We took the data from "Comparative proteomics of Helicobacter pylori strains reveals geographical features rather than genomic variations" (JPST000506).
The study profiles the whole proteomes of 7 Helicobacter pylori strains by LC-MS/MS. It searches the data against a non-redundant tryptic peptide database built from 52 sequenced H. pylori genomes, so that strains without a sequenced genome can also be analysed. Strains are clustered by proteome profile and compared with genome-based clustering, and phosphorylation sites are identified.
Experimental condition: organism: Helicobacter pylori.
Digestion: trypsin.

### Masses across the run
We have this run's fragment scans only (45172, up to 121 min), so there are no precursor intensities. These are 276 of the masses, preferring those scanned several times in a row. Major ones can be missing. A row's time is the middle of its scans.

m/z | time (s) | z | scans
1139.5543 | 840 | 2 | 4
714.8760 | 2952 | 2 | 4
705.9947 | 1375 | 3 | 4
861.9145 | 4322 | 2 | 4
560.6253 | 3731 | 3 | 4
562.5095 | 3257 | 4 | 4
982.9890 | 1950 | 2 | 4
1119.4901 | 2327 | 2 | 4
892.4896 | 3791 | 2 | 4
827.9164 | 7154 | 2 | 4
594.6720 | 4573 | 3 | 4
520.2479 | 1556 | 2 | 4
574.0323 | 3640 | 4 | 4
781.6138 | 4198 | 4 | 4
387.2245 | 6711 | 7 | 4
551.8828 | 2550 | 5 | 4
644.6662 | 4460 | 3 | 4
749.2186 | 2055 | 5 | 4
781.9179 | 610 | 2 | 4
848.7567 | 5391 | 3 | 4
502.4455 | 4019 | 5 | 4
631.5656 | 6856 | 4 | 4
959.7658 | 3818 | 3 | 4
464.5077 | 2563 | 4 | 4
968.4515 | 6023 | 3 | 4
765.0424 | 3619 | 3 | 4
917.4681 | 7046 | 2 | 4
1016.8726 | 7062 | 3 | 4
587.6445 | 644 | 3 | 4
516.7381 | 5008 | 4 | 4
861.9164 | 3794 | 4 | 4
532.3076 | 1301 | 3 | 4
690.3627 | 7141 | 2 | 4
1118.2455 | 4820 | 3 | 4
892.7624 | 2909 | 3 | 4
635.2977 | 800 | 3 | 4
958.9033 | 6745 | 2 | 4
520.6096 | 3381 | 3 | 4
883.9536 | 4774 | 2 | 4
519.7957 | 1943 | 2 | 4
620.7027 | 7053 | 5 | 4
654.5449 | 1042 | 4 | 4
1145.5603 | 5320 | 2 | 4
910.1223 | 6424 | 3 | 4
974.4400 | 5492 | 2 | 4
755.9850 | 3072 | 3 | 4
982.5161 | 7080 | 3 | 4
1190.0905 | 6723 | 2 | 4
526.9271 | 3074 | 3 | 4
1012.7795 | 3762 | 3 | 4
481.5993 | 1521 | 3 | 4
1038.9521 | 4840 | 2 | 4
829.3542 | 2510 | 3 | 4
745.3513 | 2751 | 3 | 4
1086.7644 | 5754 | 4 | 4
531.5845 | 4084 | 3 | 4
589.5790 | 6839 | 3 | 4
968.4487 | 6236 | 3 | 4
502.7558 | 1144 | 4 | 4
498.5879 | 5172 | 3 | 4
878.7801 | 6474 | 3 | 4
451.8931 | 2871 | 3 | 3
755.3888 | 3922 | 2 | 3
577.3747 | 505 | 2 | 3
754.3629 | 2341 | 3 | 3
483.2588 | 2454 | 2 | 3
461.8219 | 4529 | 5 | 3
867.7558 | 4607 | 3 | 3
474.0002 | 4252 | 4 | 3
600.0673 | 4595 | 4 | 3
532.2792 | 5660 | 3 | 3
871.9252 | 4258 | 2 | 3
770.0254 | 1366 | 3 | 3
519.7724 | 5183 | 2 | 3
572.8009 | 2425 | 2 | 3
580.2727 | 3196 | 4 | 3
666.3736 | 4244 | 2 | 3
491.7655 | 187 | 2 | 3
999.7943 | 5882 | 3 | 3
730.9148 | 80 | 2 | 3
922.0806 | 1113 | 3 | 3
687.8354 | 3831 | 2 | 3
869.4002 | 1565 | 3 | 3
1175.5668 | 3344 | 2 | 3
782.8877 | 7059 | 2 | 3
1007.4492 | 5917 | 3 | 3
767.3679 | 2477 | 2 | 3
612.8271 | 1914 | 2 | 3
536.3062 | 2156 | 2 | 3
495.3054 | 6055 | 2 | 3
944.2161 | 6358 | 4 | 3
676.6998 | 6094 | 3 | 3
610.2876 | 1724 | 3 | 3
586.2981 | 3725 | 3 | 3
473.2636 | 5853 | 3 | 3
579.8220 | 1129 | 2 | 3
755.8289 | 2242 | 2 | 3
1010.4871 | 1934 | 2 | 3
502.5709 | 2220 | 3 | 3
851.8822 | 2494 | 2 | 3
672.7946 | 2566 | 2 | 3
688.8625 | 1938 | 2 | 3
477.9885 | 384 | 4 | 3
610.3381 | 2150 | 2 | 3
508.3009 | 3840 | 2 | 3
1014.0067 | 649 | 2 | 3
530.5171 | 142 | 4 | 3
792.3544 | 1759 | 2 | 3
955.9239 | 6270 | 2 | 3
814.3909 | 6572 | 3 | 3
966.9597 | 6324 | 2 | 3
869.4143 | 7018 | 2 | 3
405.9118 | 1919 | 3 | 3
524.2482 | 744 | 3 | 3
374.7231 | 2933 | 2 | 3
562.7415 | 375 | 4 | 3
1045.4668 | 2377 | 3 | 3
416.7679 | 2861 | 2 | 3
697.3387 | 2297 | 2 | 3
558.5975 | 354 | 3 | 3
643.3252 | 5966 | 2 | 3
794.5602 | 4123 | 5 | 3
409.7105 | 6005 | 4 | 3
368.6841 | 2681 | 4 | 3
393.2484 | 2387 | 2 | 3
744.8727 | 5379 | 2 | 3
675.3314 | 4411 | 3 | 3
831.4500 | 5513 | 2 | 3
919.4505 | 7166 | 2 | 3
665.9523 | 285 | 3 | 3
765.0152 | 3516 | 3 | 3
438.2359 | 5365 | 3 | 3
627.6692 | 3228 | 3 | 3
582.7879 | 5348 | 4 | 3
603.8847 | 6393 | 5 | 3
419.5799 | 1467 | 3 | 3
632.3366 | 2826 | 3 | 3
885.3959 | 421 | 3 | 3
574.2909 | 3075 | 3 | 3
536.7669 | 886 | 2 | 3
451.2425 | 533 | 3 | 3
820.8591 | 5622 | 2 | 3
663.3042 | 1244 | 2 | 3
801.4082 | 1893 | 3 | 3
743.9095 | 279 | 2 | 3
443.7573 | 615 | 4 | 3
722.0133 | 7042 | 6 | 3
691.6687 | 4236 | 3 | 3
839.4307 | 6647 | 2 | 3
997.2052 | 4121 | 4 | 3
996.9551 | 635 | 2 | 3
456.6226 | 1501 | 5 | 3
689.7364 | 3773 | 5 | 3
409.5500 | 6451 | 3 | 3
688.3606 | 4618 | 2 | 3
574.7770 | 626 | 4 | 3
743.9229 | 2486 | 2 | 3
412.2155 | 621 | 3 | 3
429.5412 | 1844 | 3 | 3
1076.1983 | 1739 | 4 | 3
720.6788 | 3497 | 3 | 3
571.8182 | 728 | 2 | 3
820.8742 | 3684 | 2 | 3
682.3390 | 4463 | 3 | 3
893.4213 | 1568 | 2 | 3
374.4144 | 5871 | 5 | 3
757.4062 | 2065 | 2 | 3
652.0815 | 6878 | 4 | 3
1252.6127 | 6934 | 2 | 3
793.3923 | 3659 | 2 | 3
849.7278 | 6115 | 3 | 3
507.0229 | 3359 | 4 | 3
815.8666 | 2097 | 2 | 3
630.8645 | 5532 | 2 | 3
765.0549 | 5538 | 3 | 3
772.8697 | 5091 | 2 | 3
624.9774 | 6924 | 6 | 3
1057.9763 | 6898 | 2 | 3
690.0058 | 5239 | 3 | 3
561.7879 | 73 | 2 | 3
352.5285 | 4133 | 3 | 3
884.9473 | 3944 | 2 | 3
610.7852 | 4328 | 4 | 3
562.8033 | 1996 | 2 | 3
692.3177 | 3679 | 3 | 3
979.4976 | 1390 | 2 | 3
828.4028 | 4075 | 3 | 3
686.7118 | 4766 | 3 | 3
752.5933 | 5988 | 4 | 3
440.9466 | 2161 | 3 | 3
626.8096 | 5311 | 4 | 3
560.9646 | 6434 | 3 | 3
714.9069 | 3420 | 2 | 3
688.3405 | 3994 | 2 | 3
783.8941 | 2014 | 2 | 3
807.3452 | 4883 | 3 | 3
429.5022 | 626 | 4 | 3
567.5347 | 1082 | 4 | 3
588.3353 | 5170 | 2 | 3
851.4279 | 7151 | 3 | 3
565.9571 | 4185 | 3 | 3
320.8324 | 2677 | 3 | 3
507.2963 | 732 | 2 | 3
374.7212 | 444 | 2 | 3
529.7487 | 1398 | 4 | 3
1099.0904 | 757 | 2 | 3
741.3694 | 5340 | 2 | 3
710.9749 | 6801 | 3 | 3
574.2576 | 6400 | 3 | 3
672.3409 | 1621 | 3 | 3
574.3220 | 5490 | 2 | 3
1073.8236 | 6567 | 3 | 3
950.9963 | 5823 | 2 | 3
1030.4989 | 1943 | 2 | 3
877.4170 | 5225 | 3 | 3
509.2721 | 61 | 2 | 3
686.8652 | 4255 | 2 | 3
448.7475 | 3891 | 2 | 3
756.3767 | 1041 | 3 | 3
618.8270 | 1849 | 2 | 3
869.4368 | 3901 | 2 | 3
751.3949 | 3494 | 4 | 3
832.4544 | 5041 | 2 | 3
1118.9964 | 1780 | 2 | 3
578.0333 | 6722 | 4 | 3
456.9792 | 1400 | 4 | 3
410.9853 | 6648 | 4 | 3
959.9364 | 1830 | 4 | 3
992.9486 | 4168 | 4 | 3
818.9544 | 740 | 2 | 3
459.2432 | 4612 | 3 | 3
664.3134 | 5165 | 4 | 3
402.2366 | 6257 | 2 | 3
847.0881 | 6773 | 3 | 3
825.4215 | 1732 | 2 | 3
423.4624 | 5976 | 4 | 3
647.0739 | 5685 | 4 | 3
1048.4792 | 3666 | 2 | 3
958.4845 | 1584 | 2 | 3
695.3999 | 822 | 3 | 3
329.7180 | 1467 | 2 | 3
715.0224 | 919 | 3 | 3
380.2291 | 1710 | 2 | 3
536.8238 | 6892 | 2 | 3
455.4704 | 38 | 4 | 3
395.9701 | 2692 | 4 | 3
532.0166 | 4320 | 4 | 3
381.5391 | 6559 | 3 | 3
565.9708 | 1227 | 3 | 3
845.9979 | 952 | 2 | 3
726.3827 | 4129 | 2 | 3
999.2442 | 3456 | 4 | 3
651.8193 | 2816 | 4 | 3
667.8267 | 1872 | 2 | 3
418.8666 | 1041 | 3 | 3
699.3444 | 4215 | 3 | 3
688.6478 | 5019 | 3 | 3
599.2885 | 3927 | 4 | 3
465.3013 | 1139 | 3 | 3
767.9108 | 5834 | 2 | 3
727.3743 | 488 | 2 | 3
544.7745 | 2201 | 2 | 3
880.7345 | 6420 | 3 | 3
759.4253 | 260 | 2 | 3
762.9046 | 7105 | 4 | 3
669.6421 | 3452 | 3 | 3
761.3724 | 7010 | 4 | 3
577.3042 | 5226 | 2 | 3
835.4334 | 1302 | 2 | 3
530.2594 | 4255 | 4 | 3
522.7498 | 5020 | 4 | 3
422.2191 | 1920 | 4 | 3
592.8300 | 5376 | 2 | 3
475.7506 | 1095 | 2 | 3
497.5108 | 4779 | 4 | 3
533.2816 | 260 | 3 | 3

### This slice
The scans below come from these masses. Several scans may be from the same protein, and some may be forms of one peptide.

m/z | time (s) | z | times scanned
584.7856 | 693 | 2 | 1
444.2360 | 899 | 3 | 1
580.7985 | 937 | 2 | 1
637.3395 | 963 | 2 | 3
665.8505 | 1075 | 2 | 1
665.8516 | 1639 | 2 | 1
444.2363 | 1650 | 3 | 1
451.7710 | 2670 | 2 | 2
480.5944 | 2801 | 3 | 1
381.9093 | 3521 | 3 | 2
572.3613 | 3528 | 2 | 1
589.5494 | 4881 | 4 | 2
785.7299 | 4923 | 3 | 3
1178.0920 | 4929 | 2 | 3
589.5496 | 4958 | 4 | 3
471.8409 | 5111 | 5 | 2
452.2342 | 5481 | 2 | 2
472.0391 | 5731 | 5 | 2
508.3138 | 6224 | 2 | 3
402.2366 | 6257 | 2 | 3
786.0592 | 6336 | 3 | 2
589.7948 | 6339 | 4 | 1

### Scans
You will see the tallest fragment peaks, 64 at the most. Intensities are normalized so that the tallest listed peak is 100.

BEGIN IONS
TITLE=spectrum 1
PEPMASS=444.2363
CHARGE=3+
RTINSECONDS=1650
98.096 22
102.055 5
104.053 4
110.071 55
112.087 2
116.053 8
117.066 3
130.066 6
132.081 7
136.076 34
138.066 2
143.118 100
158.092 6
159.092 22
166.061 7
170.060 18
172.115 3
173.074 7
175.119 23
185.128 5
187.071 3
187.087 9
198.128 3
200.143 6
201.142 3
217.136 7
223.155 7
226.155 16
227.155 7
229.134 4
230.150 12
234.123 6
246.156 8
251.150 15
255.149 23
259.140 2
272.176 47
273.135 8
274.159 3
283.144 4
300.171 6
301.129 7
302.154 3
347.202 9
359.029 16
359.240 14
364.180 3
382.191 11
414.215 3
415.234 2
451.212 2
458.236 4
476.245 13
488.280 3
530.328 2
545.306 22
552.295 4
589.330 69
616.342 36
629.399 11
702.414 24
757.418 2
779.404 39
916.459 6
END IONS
Ranking: {"(+57.02)-LMLHYAGELAR": "60%", "LM(+57.02)LHYAGELAR": "10%"}
The peaks do not settle the modification site.
From: Urease subunit alpha (ureA, Q9ZMZ4), if the peptide is right
Ion assignments for the first candidate: 102.06 [Imm-E], 104.05 [Imm-M], 110.07 [Imm-H], 112.09 [Imm-R-NH3], 136.08 [Imm-Y], 143.12 [a1], 158.09 [y1-NH3], 175.12 [y1], 185.13 [int. LA], 187.07 [int. GE], 223.16 [int. LH-CO], 246.16 [y2], 251.15 [int. LH], 273.14 [int. HY-CO], 274.16 [a2], 301.13 [int. HY], 302.15 [b2], 359.24 [y3], 382.19 [int. MLH], 414.22 [int. LHY], 415.23 [b3], 488.28 [y4], 545.31 [y5], 552.30 [b4], 616.34 [y6], 779.40 [y7], 916.46 [y8]

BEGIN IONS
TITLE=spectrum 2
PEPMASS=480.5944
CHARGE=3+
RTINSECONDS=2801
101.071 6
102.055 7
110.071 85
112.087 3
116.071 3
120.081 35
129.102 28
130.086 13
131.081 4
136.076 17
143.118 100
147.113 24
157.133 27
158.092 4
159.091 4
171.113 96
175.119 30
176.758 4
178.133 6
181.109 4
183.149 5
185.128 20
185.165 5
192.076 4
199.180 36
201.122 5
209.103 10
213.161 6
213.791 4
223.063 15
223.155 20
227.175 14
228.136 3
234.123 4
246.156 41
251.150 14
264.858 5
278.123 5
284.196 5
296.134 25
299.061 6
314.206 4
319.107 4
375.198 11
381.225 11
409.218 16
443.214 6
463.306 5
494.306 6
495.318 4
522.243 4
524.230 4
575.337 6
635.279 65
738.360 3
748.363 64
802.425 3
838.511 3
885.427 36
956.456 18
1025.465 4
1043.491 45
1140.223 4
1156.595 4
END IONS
Ranking: {"VALISAHIMEEAR": "99%"}
From: Urease subunit alpha (ureA, Q9ZMZ4)
Ion assignments: 102.06 [Imm-E], 110.07 [Imm-H], 112.09 [Imm-R-NH3], 143.12 [a2], 157.13 [int. AL-CO], 158.09 [y1-NH3], 171.11 [b2], 175.12 [y1], 181.11 [int. AH-CO], 185.13 [int. AL], 199.18 [int. LI-CO], 201.12 [int. IS], 209.10 [int. AH], 223.16 [int. HI-CO], 227.18 [int. LI], 246.16 [y2], 251.15 [int. HI], 278.12 [int. SAH-H2O], 284.20 [b3], 296.13 [int. SAH], 314.21 [int. LIS], 375.20 [y3], 409.22 [int. ISAH], 443.21 [y7++], 522.24 [y9++], 635.28 [y5], 748.36 [y6], 885.43 [y7], 956.46 [y8], 1043.49 [y9]

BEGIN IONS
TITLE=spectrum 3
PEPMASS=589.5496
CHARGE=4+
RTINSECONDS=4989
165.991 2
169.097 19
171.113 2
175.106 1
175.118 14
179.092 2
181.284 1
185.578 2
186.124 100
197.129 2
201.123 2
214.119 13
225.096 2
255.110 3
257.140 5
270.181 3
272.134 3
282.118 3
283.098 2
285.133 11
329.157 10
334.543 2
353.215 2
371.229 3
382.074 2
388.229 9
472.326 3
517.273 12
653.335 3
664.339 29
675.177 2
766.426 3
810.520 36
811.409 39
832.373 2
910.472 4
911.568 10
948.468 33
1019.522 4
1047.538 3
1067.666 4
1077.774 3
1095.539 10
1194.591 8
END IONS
Ranking: {"NVGDRPVQIGSHFHFFEVNR": "90%"}
From: Urease subunit alpha (ureA, Q9ZMZ4)
Ion assignments: 171.11 [int. IG], 175.12 [y1], 186.12 [a2], 197.13 [int. PV], 214.12 [b2], 225.10 [int. SH], 257.14 [int. HF-CO], 272.13 [y2-NH3], 282.12 [int. GSH], 285.13 [int. HF], 329.16 [int. GDR], 388.23 [y3], 517.27 [y4], 664.34 [y5], 811.41 [y6], 948.47 [y7], 1019.52 [b10-NH3], 1095.54 [y8]

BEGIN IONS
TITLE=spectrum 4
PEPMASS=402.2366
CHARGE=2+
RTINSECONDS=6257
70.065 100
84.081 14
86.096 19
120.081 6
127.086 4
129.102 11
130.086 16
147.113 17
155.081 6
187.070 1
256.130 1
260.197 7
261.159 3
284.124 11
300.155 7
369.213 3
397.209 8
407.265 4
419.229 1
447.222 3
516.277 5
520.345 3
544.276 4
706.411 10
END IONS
Ranking: {"PGELFLK": "99%"}
From: Urease subunit alpha (ureA, Q9ZMZ4)
Ion assignments: 70.07 [Imm-P], 84.08 [Imm-K-NH3], 86.10 [Imm-L/I], 120.08 [Imm-F], 127.09 [a2], 129.10 [y1-H2O], 130.09 [y1-NH3], 147.11 [y1], 155.08 [b2], 187.07 [int. GE], 256.13 [a3], 260.20 [y2], 261.16 [int. LF], 284.12 [b3], 300.16 [int. GEL], 369.21 [a4], 397.21 [b4], 407.27 [y3], 447.22 [int. GELF], 520.35 [y4], 544.28 [b5], 706.41 [y6]

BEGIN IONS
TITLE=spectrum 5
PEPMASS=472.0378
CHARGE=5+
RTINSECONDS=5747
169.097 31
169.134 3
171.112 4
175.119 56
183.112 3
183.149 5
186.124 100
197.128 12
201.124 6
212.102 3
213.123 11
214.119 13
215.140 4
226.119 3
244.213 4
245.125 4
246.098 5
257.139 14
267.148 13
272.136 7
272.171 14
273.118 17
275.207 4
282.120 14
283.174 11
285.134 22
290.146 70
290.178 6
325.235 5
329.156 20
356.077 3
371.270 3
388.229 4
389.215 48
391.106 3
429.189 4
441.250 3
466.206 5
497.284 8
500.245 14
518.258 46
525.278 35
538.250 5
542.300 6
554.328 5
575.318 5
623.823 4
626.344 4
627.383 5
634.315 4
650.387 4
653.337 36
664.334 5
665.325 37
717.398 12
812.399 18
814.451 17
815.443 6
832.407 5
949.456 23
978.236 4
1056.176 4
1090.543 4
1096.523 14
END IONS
Against scan 3, the neutral mass is about 0.98 Da heavier. The peaks in common include that scan's b2 and y1. Moved by the same mass: scan 3's y3 to 389.22, y4 to 518.26, y5 to 665.33, y6 to 812.40, y7 to 949.46.
Ranking: {"NVGDRPVQIGSHFHFFEVN(+0.98)R": "90%"}
From: Urease subunit alpha (ureA, Q9ZMZ4)
Ion assignments: 169.13 [int. PV-CO], 171.11 [int. IG], 175.12 [y1], 186.12 [a2], 197.13 [int. PV], 214.12 [b2], 257.14 [int. HF-CO], 272.14 [y2-H2O], 273.12 [y2-NH3], 282.12 [int. GSH], 285.13 [int. HF], 290.15 [y2], 329.16 [int. GDR], 389.22 [y3], 429.19 [int. GSHF], 500.25 [y4-H2O], 518.26 [y4], 665.33 [y5], 812.40 [y6], 949.46 [y7], 1096.52 [y8]

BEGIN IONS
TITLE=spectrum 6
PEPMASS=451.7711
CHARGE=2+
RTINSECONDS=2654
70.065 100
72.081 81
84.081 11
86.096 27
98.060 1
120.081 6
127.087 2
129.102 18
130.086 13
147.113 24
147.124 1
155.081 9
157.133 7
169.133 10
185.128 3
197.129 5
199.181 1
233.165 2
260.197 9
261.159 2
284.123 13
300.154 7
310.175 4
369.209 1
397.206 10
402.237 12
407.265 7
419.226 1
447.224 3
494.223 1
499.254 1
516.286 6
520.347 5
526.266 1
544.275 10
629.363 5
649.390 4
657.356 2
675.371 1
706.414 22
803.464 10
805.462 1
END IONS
Against scan 4, the neutral mass is about 99.07 Da heavier. Shared peaks include scan 4's y1, y2, y3, y4 and y6.
Ranking: {"VPGELFLK": "99%"}
From: Urease subunit alpha (ureA, Q9ZMZ4)
Ion assignments: 70.07 [Imm-P], 72.08 [Imm-V], 84.08 [Imm-K-NH3], 86.10 [Imm-L/I], 120.08 [Imm-F], 127.09 [int. PG-CO], 129.10 [y1-H2O], 130.09 [y1-NH3], 147.11 [y1], 155.08 [int. PG], 169.13 [a2], 197.13 [b2], 233.17 [int. LF-CO], 260.20 [y2], 261.16 [int. LF], 284.12 [int. PGE], 300.15 [int. GEL], 397.21 [int. PGEL], 402.24 [y7++], 407.27 [y3], 447.22 [int. GELF], 520.35 [y4], 544.28 [int. PGELF], 649.39 [y5], 657.36 [int. PGELFL], 706.41 [y6], 803.46 [y7]

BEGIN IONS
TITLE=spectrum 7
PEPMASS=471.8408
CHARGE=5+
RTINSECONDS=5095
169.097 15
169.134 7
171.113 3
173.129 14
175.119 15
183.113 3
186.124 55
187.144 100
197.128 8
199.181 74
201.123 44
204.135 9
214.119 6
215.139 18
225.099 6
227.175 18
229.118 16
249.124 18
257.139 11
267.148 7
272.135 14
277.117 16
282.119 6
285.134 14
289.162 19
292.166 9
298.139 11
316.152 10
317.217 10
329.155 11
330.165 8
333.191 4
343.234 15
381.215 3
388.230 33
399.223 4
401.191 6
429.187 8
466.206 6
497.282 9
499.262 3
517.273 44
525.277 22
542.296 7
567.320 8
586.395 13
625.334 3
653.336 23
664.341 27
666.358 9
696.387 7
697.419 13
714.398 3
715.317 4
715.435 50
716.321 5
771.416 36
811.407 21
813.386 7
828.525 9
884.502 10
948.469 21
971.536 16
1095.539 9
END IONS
Same neutral mass as scan 3, at another charge, but 2 min later. Shared peaks include scan 3's b2, y1, y3, y4, y5, y6, y7 and y8.
Ranking: {"NVGDRPVQIGSHFHFFEVNR": "90%"}
From: Urease subunit alpha (ureA, Q9ZMZ4)
Ion assignments: 175.12 [y1], 186.12 [a2], 214.12 [b2], 272.14 [y2-NH3], 282.12 [int. GSH], 289.16 [y2], 329.16 [int. GDR], 388.23 [y3], 429.19 [int. GSHF], 499.26 [y4-H2O], 517.27 [y4], 664.34 [y5], 811.41 [y6], 948.47 [y7], 1095.54 [y8]
Probable second peptide in the scan: TLDLSLGFSHPVK [z=3] - 215.14 [b2], 330.17 [b3], 343.23 [y3], 714.40 [y6], 771.42 [y7], 884.50 [y8], 971.54 [y9]

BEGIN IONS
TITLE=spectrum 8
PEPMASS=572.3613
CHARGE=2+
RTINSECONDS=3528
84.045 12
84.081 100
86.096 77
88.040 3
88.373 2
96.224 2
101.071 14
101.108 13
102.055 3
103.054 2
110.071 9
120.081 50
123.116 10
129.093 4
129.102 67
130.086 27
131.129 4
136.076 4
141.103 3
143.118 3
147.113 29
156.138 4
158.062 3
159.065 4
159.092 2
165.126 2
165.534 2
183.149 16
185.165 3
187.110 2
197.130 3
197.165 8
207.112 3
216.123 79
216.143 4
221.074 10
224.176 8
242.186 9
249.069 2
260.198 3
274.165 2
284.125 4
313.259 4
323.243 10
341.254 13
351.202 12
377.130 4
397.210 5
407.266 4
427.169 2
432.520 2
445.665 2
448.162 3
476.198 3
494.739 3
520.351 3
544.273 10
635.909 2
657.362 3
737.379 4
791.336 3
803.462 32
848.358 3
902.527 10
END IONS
Against scan 6, this peptide measures about 241.18 Da heavier. Shared peaks include that scan's y1, y2, y3, y4 and y7.
Ranking: {"KLVPGELFLK": "99%"}
From: Urease subunit alpha (ureA, Q9ZMZ4)
Ion assignments: 84.05 [Imm-E-H2O], 84.08 [Imm-K-NH3], 86.10 [Imm-L/I], 101.11 [a1], 102.06 [Imm-E], 120.08 [Imm-F], 129.10 [y1-H2O], 130.09 [y1-NH3], 147.11 [y1], 224.18 [b2-H2O], 242.19 [b2], 260.20 [y2], 284.13 [int. PGE], 313.26 [a3], 323.24 [b3-H2O], 341.25 [b3], 397.21 [int. PGEL], 407.27 [y3], 520.35 [y4], 544.27 [int. PGELF], 657.36 [int. PGELFL], 803.46 [y7], 902.53 [y8]

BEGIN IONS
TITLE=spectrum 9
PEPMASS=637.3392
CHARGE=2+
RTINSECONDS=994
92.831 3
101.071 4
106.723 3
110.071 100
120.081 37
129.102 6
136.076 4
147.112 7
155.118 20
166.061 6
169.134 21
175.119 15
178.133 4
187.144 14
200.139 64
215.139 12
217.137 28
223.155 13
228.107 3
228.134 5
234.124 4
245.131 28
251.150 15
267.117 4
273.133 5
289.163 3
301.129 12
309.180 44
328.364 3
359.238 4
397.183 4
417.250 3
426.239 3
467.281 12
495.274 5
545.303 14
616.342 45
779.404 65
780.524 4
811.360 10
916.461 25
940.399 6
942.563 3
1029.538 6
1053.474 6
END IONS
Ranking: {"LMLHYAGELAR": "99%"}
From: Urease subunit alpha (ureA, Q9ZMZ4)
Ion assignments: 110.07 [Imm-H], 136.08 [Imm-Y], 175.12 [y1], 217.14 [a2], 223.16 [int. LH-CO], 245.13 [b2], 251.15 [int. LH], 273.13 [int. HY-CO], 301.13 [int. HY], 359.24 [y3], 467.28 [a4], 495.27 [b4], 545.30 [y5], 616.34 [y6], 779.40 [y7], 916.46 [y8], 1029.54 [y9]

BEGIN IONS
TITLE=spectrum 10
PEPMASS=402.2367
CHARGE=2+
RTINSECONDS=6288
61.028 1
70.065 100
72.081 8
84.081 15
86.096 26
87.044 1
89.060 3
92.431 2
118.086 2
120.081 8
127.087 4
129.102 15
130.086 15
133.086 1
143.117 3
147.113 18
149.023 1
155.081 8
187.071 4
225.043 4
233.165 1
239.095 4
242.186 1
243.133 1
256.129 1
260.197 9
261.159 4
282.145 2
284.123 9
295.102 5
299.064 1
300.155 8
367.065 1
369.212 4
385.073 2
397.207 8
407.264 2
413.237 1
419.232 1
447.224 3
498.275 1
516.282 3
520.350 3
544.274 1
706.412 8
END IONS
The same precursor as scan 4. Recurring here: that scan's b3, b4, b5, y1, y2, y3, y4 and y6.
Ranking: {"PGELFLK": "99%"}
From: Urease subunit alpha (ureA, Q9ZMZ4)
Ion assignments: 70.07 [Imm-P], 84.08 [Imm-K-NH3], 86.10 [Imm-L/I], 120.08 [Imm-F], 127.09 [a2], 129.10 [y1-H2O], 130.09 [y1-NH3], 147.11 [y1], 155.08 [b2], 187.07 [int. GE], 233.17 [int. LF-CO], 242.19 [y2-H2O], 243.13 [int. EL], 256.13 [a3], 260.20 [y2], 261.16 [int. LF], 282.15 [int. GEL-H2O], 284.12 [b3], 300.16 [int. GEL], 369.21 [a4], 397.21 [b4], 407.26 [y3], 447.22 [int. GELF], 516.28 [a5], 520.35 [y4], 544.27 [b5], 706.41 [y6]

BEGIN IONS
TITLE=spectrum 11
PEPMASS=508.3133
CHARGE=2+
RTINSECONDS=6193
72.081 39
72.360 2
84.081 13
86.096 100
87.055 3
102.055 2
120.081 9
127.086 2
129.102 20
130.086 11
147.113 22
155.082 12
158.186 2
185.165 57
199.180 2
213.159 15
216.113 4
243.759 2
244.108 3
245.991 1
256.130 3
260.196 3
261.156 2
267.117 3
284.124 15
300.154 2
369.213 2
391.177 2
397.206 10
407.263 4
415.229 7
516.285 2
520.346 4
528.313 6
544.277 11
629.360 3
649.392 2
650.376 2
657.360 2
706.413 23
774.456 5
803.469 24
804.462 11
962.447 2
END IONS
Compared with scan 6, this peptide measures about 113.08 Da heavier. Recurring here: scan 6's y1, y2, y3, y4, y5, y6 and y7.
Ranking: {"LVPGELFLK": "99%"}
From: Urease subunit alpha (ureA, Q9ZMZ4)
Ion assignments: 72.08 [Imm-V], 84.08 [Imm-K-NH3], 86.10 [Imm-L/I], 102.06 [Imm-E], 120.08 [Imm-F], 127.09 [int. PG-CO], 129.10 [y1-H2O], 130.09 [y1-NH3], 147.11 [y1], 155.08 [int. PG], 185.17 [a2], 213.16 [b2], 260.20 [y2], 284.12 [int. PGE], 300.15 [int. GEL], 397.21 [int. PGEL], 407.26 [y3], 520.35 [y4], 544.28 [int. PGELF], 649.39 [y5], 657.36 [int. PGELFL], 706.41 [y6], 803.47 [y7]

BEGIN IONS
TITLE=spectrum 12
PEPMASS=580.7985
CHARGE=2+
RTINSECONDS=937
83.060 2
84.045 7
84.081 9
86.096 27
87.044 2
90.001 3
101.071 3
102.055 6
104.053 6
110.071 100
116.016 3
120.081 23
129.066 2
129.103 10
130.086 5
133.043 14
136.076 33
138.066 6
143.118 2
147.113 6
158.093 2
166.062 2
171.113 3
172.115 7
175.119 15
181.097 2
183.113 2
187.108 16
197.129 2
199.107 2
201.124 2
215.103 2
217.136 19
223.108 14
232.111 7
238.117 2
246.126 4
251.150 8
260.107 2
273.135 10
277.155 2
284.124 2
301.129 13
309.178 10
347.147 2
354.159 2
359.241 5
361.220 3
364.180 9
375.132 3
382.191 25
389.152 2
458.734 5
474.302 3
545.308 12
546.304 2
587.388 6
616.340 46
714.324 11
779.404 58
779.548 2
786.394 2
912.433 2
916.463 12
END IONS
Compared with scan 9, this peptide measures about 113.08 Da lighter. The peaks in common include scan 9's y1, y3, y5, y6, y7 and y8. Moved by the same mass: that scan's b4 to 382.19 (b3 here).
Ranking: {"MLHYAGELAR": "99%"}
From: Urease subunit alpha (ureA, Q9ZMZ4)
Ion assignments: 84.05 [Imm-E-H2O], 86.10 [Imm-L/I], 101.07 [int. AG-CO], 102.06 [Imm-E], 104.05 [Imm-M], 110.07 [Imm-H], 129.07 [int. AG], 136.08 [Imm-Y], 158.09 [y1-NH3], 175.12 [y1], 217.14 [a2], 251.15 [int. LH], 273.14 [int. HY-CO], 301.13 [int. HY], 359.24 [y3], 364.18 [b3-H2O], 382.19 [b3], 458.73 [y8++], 545.31 [y5], 616.34 [y6], 779.40 [y7], 916.46 [y8]

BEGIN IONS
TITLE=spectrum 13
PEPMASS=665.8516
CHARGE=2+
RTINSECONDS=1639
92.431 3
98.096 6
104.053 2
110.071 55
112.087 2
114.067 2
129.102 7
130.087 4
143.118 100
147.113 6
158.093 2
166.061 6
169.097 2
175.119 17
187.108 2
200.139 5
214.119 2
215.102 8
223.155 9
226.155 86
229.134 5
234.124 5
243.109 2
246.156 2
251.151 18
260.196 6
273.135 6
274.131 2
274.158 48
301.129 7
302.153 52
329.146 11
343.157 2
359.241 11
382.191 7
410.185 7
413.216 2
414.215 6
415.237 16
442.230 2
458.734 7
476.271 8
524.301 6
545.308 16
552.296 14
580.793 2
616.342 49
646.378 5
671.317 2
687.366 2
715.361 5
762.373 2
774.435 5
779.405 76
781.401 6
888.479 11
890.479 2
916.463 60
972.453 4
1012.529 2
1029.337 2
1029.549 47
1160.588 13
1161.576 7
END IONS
Relative to scan 9, this peptide measures about 57.02 Da heavier. The peaks in common include that scan's y1, y3, y5, y6, y7, y8 and y9. Moved by the same mass: scan 9's b2 to 302.15, b4 to 552.30.
Ranking: {"(+57.02)-LMLHYAGELAR": "85%"}
From: Urease subunit alpha (ureA, Q9ZMZ4)
Ion assignments: 104.05 [Imm-M], 110.07 [Imm-H], 112.09 [Imm-R-NH3], 143.12 [a1], 158.09 [y1-NH3], 175.12 [y1], 223.16 [int. LH-CO], 246.16 [y2], 251.15 [int. LH], 273.14 [int. HY-CO], 274.16 [a2], 301.13 [int. HY], 302.15 [b2], 359.24 [y3], 382.19 [int. MLH], 414.22 [int. LHY], 415.24 [b3], 458.73 [y8++], 524.30 [a4], 545.31 [y5], 552.30 [b4], 580.79 [y10++], 616.34 [y6], 687.37 [a5], 715.36 [b5], 762.37 [y7-NH3], 779.41 [y7], 916.46 [y8], 972.45 [b8], 1012.53 [y9-NH3], 1029.55 [y9], 1160.59 [y10]

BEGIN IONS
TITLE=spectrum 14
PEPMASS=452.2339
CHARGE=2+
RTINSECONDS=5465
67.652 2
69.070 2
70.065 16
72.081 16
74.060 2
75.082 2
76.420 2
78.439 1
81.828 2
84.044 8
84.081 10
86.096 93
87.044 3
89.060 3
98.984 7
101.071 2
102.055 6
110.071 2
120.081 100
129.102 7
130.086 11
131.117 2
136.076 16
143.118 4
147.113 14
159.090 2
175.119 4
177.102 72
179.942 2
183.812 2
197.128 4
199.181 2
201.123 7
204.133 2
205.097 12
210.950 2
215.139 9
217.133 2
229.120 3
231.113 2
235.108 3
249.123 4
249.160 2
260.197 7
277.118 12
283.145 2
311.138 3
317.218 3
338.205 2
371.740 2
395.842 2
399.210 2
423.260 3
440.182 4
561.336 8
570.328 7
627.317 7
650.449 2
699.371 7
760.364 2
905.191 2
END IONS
Ranking: {"GFEFYIK": "98%"}
From: PDZ domain-containing protein (B0X56_08830, A0ABD6QUS0)
Ion assignments: 84.04 [Imm-E-H2O], 84.08 [Imm-K-NH3], 86.10 [Imm-L/I], 102.06 [Imm-E], 120.08 [Imm-F], 129.10 [y1-H2O], 130.09 [y1-NH3], 136.08 [Imm-Y], 147.11 [y1], 177.10 [a2], 205.10 [b2], 249.12 [int. FE-CO], 260.20 [y2], 277.12 [int. FE], 283.15 [int. FY-CO], 311.14 [int. FY], 423.26 [y3], 440.18 [int. EFY], 570.33 [y4], 699.37 [y5]

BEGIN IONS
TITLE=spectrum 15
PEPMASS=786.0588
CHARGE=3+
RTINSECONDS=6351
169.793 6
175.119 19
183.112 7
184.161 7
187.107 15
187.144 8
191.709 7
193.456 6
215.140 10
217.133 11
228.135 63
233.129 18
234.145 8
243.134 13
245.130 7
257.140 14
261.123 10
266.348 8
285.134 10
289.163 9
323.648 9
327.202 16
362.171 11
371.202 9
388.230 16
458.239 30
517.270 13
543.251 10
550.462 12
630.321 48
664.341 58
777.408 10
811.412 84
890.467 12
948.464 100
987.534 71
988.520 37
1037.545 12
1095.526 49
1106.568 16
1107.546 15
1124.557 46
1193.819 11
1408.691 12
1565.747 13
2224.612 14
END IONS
Compared with scan 3, the neutral mass is about 0.99 Da heavier. Shared peaks include that scan's y1, y3, y4, y5, y6, y7 and y8.
Ranking: {"N(+0.98)VGDRPVQIGSHFHFFEVNR": "95%"}
From: Urease subunit alpha (ureA, Q9ZMZ4)
Ion assignments: 175.12 [y1], 187.11 [a2], 228.14 [int. VQ], 257.14 [int. HF-CO], 285.13 [int. HF], 289.16 [y2], 371.20 [y3-NH3], 388.23 [y3], 517.27 [y4], 543.25 [b5], 664.34 [y5], 811.41 [y6], 948.46 [y7], 1037.55 [b10], 1095.53 [y8], 1106.57 [b11-H2O], 1107.55 [b11-NH3], 1124.56 [b11], 1408.69 [b13]

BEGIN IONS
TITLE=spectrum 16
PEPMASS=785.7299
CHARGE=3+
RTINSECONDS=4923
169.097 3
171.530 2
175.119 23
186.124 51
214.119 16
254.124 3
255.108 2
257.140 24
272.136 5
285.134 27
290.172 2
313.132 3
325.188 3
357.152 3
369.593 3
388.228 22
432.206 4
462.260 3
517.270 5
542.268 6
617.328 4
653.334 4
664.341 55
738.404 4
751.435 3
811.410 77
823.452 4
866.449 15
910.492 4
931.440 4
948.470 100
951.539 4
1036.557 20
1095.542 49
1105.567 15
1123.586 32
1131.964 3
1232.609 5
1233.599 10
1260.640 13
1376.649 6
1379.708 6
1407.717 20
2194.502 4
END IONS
The same neutral mass as scan 7, at another charge, but 3 min earlier. Shared peaks include scan 7's b2, y1, y3, y4, y5, y6, y7 and y8.
Ranking: {"NVGDRPVQIGSHFHFFEVNR": "99%"}
From: Urease subunit alpha (ureA, Q9ZMZ4)
Ion assignments: 175.12 [y1], 186.12 [a2], 214.12 [b2], 257.14 [int. HF-CO], 272.14 [y2-NH3], 285.13 [int. HF], 325.19 [int. PVQ], 388.23 [y3], 432.21 [int. FHF], 517.27 [y4], 542.27 [b5], 664.34 [y5], 811.41 [y6], 866.45 [b8], 931.44 [y7-NH3], 948.47 [y7], 1036.56 [b10], 1095.54 [y8], 1105.57 [b11-H2O], 1123.59 [b11], 1260.64 [b12], 1376.65 [y11], 1407.72 [b13]

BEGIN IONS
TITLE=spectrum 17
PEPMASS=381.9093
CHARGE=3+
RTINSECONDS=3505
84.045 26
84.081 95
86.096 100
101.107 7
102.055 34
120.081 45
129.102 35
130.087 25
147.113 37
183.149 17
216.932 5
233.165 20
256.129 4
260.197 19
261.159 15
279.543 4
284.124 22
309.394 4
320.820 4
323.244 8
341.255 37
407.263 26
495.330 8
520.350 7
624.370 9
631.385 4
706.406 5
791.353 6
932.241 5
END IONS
The same neutral mass as scan 8, at another charge and at about the same time. Recurring here: that scan's b3, y1, y2, y3 and y4.
Ranking: {"KLVPGELFLK": "99%"}
From: Urease subunit alpha (ureA, Q9ZMZ4)
Ion assignments: 84.05 [Imm-E-H2O], 84.08 [Imm-K-NH3], 86.10 [Imm-L/I], 101.11 [a1], 102.06 [Imm-E], 120.08 [Imm-F], 129.10 [y1-H2O], 130.09 [y1-NH3], 147.11 [y1], 233.17 [int. LF-CO], 260.20 [y2], 261.16 [int. LF], 284.12 [int. PGE], 323.24 [b3-H2O], 341.26 [b3], 407.26 [y3], 495.33 [b5], 520.35 [y4], 624.37 [b6], 631.39 [y5-H2O], 706.41 [y6]

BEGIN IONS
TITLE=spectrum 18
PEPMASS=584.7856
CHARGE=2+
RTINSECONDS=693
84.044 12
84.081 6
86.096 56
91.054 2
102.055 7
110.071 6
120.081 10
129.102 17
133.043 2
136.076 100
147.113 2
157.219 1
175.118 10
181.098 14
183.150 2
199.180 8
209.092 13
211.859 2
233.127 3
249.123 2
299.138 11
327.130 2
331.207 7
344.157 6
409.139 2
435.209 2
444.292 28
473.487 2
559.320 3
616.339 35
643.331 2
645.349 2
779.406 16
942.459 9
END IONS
Ranking: {"EPYYGDIGVR": "99%"}
From: PDZ domain-containing protein (B0X56_08830, A0ABD6QUS0)
Ion assignments: 84.04 [Imm-E-H2O], 86.10 [Imm-L/I], 102.06 [a1], 136.08 [Imm-Y], 175.12 [y1], 209.09 [b2-H2O], 331.21 [y3], 444.29 [y4], 559.32 [y5], 616.34 [y6], 779.41 [y7], 942.46 [y8]

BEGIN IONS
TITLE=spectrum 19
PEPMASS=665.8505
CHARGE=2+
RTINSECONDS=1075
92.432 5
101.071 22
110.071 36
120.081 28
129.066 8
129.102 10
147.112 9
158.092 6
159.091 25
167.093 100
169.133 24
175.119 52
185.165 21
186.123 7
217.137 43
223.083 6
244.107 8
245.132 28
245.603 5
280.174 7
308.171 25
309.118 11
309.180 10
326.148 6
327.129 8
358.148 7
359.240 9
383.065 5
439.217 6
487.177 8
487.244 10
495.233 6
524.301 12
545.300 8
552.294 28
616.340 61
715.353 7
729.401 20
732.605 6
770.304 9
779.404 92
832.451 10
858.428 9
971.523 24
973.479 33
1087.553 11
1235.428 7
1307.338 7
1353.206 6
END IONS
Same precursor as scan 13, but 9 min earlier. A modification may sit on another residue here, which would move the fragments between the two sites. Shared peaks include scan 13's b4, b5, y1, y3, y5, y6 and y7.
Ranking: {"LMLH(+57.02)YAGELAR": "90%"}
From: Urease subunit alpha (ureA, Q9ZMZ4)
Ion assignments: 101.07 [int. AG-CO], 110.07 [Imm-H], 129.07 [int. AG], 158.09 [y1-NH3], 175.12 [y1], 217.14 [a2], 245.13 [b2], 280.17 [int. LH(+57.02)-CO], 308.17 [int. LH(+57.02)], 358.15 [int. H(+57.02)Y], 359.24 [y3], 487.24 [y8++], 524.30 [a4], 545.30 [y5], 552.29 [b4], 616.34 [y6], 715.35 [b5], 779.40 [y7], 973.48 [y8]

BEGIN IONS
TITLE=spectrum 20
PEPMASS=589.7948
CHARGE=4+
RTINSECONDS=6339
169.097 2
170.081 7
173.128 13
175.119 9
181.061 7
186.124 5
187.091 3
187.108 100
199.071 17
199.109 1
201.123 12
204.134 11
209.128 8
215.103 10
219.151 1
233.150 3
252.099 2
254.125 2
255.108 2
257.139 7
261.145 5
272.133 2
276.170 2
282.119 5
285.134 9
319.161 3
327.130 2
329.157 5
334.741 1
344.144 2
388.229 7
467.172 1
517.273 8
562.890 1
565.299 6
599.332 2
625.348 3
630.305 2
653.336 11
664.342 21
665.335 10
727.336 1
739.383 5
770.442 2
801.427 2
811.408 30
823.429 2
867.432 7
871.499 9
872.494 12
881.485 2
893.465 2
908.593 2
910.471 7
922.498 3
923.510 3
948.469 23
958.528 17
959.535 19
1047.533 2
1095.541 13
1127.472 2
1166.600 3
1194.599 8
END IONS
Same neutral mass as scan 15, at another charge and at about the same time. Recurring here: scan 15's y1, y3, y4, y5, y6, y7 and y8.
Ranking: {"N(+0.98)VGDRPVQIGSHFHFFEVNR": "95%"}
From: Urease subunit alpha (ureA, Q9ZMZ4)
Ion assignments: 175.12 [y1], 187.11 [a2], 215.10 [b2], 257.14 [int. HF-CO], 272.13 [b5++], 282.12 [int. GSH], 285.13 [int. HF], 329.16 [int. GDR], 388.23 [y3], 517.27 [y4], 664.34 [y5], 811.41 [y6], 867.43 [b8], 948.47 [y7], 1095.54 [y8]

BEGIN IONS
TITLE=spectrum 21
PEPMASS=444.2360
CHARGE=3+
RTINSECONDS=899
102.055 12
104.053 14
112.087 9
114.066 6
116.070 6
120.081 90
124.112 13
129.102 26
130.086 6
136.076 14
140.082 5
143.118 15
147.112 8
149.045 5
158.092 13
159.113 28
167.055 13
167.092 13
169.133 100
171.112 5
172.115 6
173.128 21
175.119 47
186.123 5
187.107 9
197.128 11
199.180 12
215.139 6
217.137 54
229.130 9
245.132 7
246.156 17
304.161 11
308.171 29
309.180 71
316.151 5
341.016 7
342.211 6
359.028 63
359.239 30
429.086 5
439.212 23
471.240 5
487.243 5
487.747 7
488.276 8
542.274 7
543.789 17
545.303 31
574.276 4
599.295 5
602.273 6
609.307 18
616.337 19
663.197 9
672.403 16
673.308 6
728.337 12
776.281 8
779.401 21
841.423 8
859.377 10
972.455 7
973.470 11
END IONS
Same neutral mass as scan 19, in a different charge state, but 3 min earlier. Recurring here: that scan's b2, y1, y3, y5, y6, y7, y8 and y8++.
Ranking: {"LMLH(+57.02)YAGELAR": "90%"}
From: Urease subunit alpha (ureA, Q9ZMZ4)
Ion assignments: 102.06 [Imm-E], 104.05 [Imm-M], 112.09 [Imm-R-NH3], 136.08 [Imm-Y], 158.09 [y1-NH3], 175.12 [y1], 217.14 [a2], 229.13 [y2-NH3], 245.13 [b2], 246.16 [y2], 342.21 [y3-NH3], 359.24 [y3], 439.21 [int. MLH(+57.02)], 487.24 [y8++], 488.28 [y4], 542.27 [int. LH(+57.02)YA], 543.79 [y9++], 545.30 [y5], 602.27 [int. MLH(+57.02)Y], 609.31 [y10++], 616.34 [y6], 779.40 [y7], 972.46 [b8], 973.47 [y8]

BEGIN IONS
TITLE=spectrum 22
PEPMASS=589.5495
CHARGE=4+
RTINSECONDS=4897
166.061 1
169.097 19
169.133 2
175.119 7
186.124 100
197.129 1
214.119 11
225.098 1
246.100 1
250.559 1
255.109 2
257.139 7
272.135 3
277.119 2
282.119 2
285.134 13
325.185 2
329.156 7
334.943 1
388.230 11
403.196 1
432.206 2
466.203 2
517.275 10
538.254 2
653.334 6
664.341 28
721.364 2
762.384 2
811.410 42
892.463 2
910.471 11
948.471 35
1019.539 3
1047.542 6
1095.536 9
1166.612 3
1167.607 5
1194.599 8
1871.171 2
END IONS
Same precursor as scan 3, but 2 min earlier. Recurring here: that scan's b2, y1, y3, y4, y5, y6, y7 and y8.
Ranking: {"NVGDRPVQIGSHFHFFEVNR": "90%"}
From: Urease subunit alpha (ureA, Q9ZMZ4)
Ion assignments: 169.13 [int. PV-CO], 175.12 [y1], 186.12 [a2], 197.13 [int. PV], 214.12 [b2], 225.10 [int. SH], 257.14 [int. HF-CO], 272.14 [y2-NH3], 277.12 [int. FE], 282.12 [int. GSH], 285.13 [int. HF], 325.19 [int. PVQ], 329.16 [int. GDR], 388.23 [y3], 432.21 [int. FHF], 517.28 [y4], 664.34 [y5], 721.36 [b7-NH3], 811.41 [y6], 948.47 [y7], 1095.54 [y8]

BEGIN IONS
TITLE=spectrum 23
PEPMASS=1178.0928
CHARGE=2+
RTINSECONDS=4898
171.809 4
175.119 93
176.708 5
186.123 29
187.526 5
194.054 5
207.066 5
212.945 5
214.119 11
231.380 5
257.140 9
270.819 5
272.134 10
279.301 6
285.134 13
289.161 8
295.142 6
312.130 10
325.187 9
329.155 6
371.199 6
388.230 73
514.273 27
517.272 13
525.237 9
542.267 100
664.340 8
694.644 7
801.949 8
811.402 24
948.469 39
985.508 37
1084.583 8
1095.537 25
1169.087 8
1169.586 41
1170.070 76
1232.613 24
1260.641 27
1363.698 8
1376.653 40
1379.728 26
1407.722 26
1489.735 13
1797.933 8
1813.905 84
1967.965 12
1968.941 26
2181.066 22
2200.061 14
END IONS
The same neutral mass as scan 3, in a different charge state, but 2 min earlier. Recurring here: scan 3's b2, y1, y3, y4, y5, y6, y7 and y8.
Ranking: {"NVGDRPVQIGSHFHFFEVNR": "99%"}
From: Urease subunit alpha (ureA, Q9ZMZ4)
Ion assignments: 175.12 [y1], 186.12 [a2], 214.12 [b2], 257.14 [int. HF-CO], 272.13 [y2-NH3], 285.13 [int. HF], 289.16 [y2], 295.14 [int. FF], 325.19 [int. PVQ], 329.16 [int. GDR], 371.20 [y3-NH3], 388.23 [y3], 514.27 [a5], 517.27 [y4], 525.24 [b5-NH3], 542.27 [b5], 664.34 [y5], 811.40 [y6], 948.47 [y7], 985.51 [y16++], 1095.54 [y8], 1169.09 [precursor-H2O++], 1169.59 [precursor-NH3++], 1232.61 [y9], 1260.64 [b12], 1376.65 [y11], 1407.72 [b13], 1489.74 [y12], 1813.91 [y15], 1967.97 [b17], 2181.07 [b19]

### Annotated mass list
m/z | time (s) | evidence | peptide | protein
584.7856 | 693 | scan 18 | EPYYGDIGVR | PDZ domain-containing protein (A0ABD6QUS0)
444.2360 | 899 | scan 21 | LMLH(+57.02)YAGELAR | ureA
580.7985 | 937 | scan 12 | MLHYAGELAR | ureA
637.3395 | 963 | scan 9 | LMLHYAGELAR | ureA
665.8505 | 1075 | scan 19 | LMLH(+57.02)YAGELAR | ureA
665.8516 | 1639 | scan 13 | (+57.02)-LMLHYAGELAR | ureA
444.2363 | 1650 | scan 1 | (+57.02)-LMLHYAGELAR (uncertain) | ureA, if the peptide is right
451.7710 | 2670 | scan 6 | VPGELFLK | ureA
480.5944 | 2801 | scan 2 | VALISAHIMEEAR | ureA
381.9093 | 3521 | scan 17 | KLVPGELFLK | ureA
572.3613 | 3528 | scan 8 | KLVPGELFLK | ureA
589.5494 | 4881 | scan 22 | NVGDRPVQIGSHFHFFEVNR | ureA
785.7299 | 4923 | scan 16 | NVGDRPVQIGSHFHFFEVNR | ureA
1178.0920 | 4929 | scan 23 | NVGDRPVQIGSHFHFFEVNR | ureA
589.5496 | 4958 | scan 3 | NVGDRPVQIGSHFHFFEVNR | ureA
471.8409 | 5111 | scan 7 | NVGDRPVQIGSHFHFFEVNR | ureA
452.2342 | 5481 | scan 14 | GFEFYIK | PDZ domain-containing protein (A0ABD6QUS0)
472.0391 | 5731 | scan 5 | NVGDRPVQIGSHFHFFEVN(+0.98)R | ureA
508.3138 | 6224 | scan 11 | LVPGELFLK | ureA
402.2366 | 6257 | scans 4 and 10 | PGELFLK | ureA
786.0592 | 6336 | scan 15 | N(+0.98)VGDRPVQIGSHFHFFEVNR | ureA
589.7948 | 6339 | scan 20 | N(+0.98)VGDRPVQIGSHFHFFEVNR | ureA

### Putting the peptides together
- Scans 2, 3, 4, 5, 6, 7, 8, 9, 10, 11, 12, 13, 15, 16, 17, 19, 20, 21, 22 and 23: 8 peptides of Urease subunit alpha (ureA, Q9ZMZ4). These scans cover residues 11-21, 36-48, 105-114 and 133-152 of its 238 residues. Scan 1 may belong here too.
- Scans 14 and 18: 2 peptides of PDZ domain-containing protein (B0X56_08830, A0ABD6QUS0). These scans cover residues 166-175 and 326-332 of its 334 residues.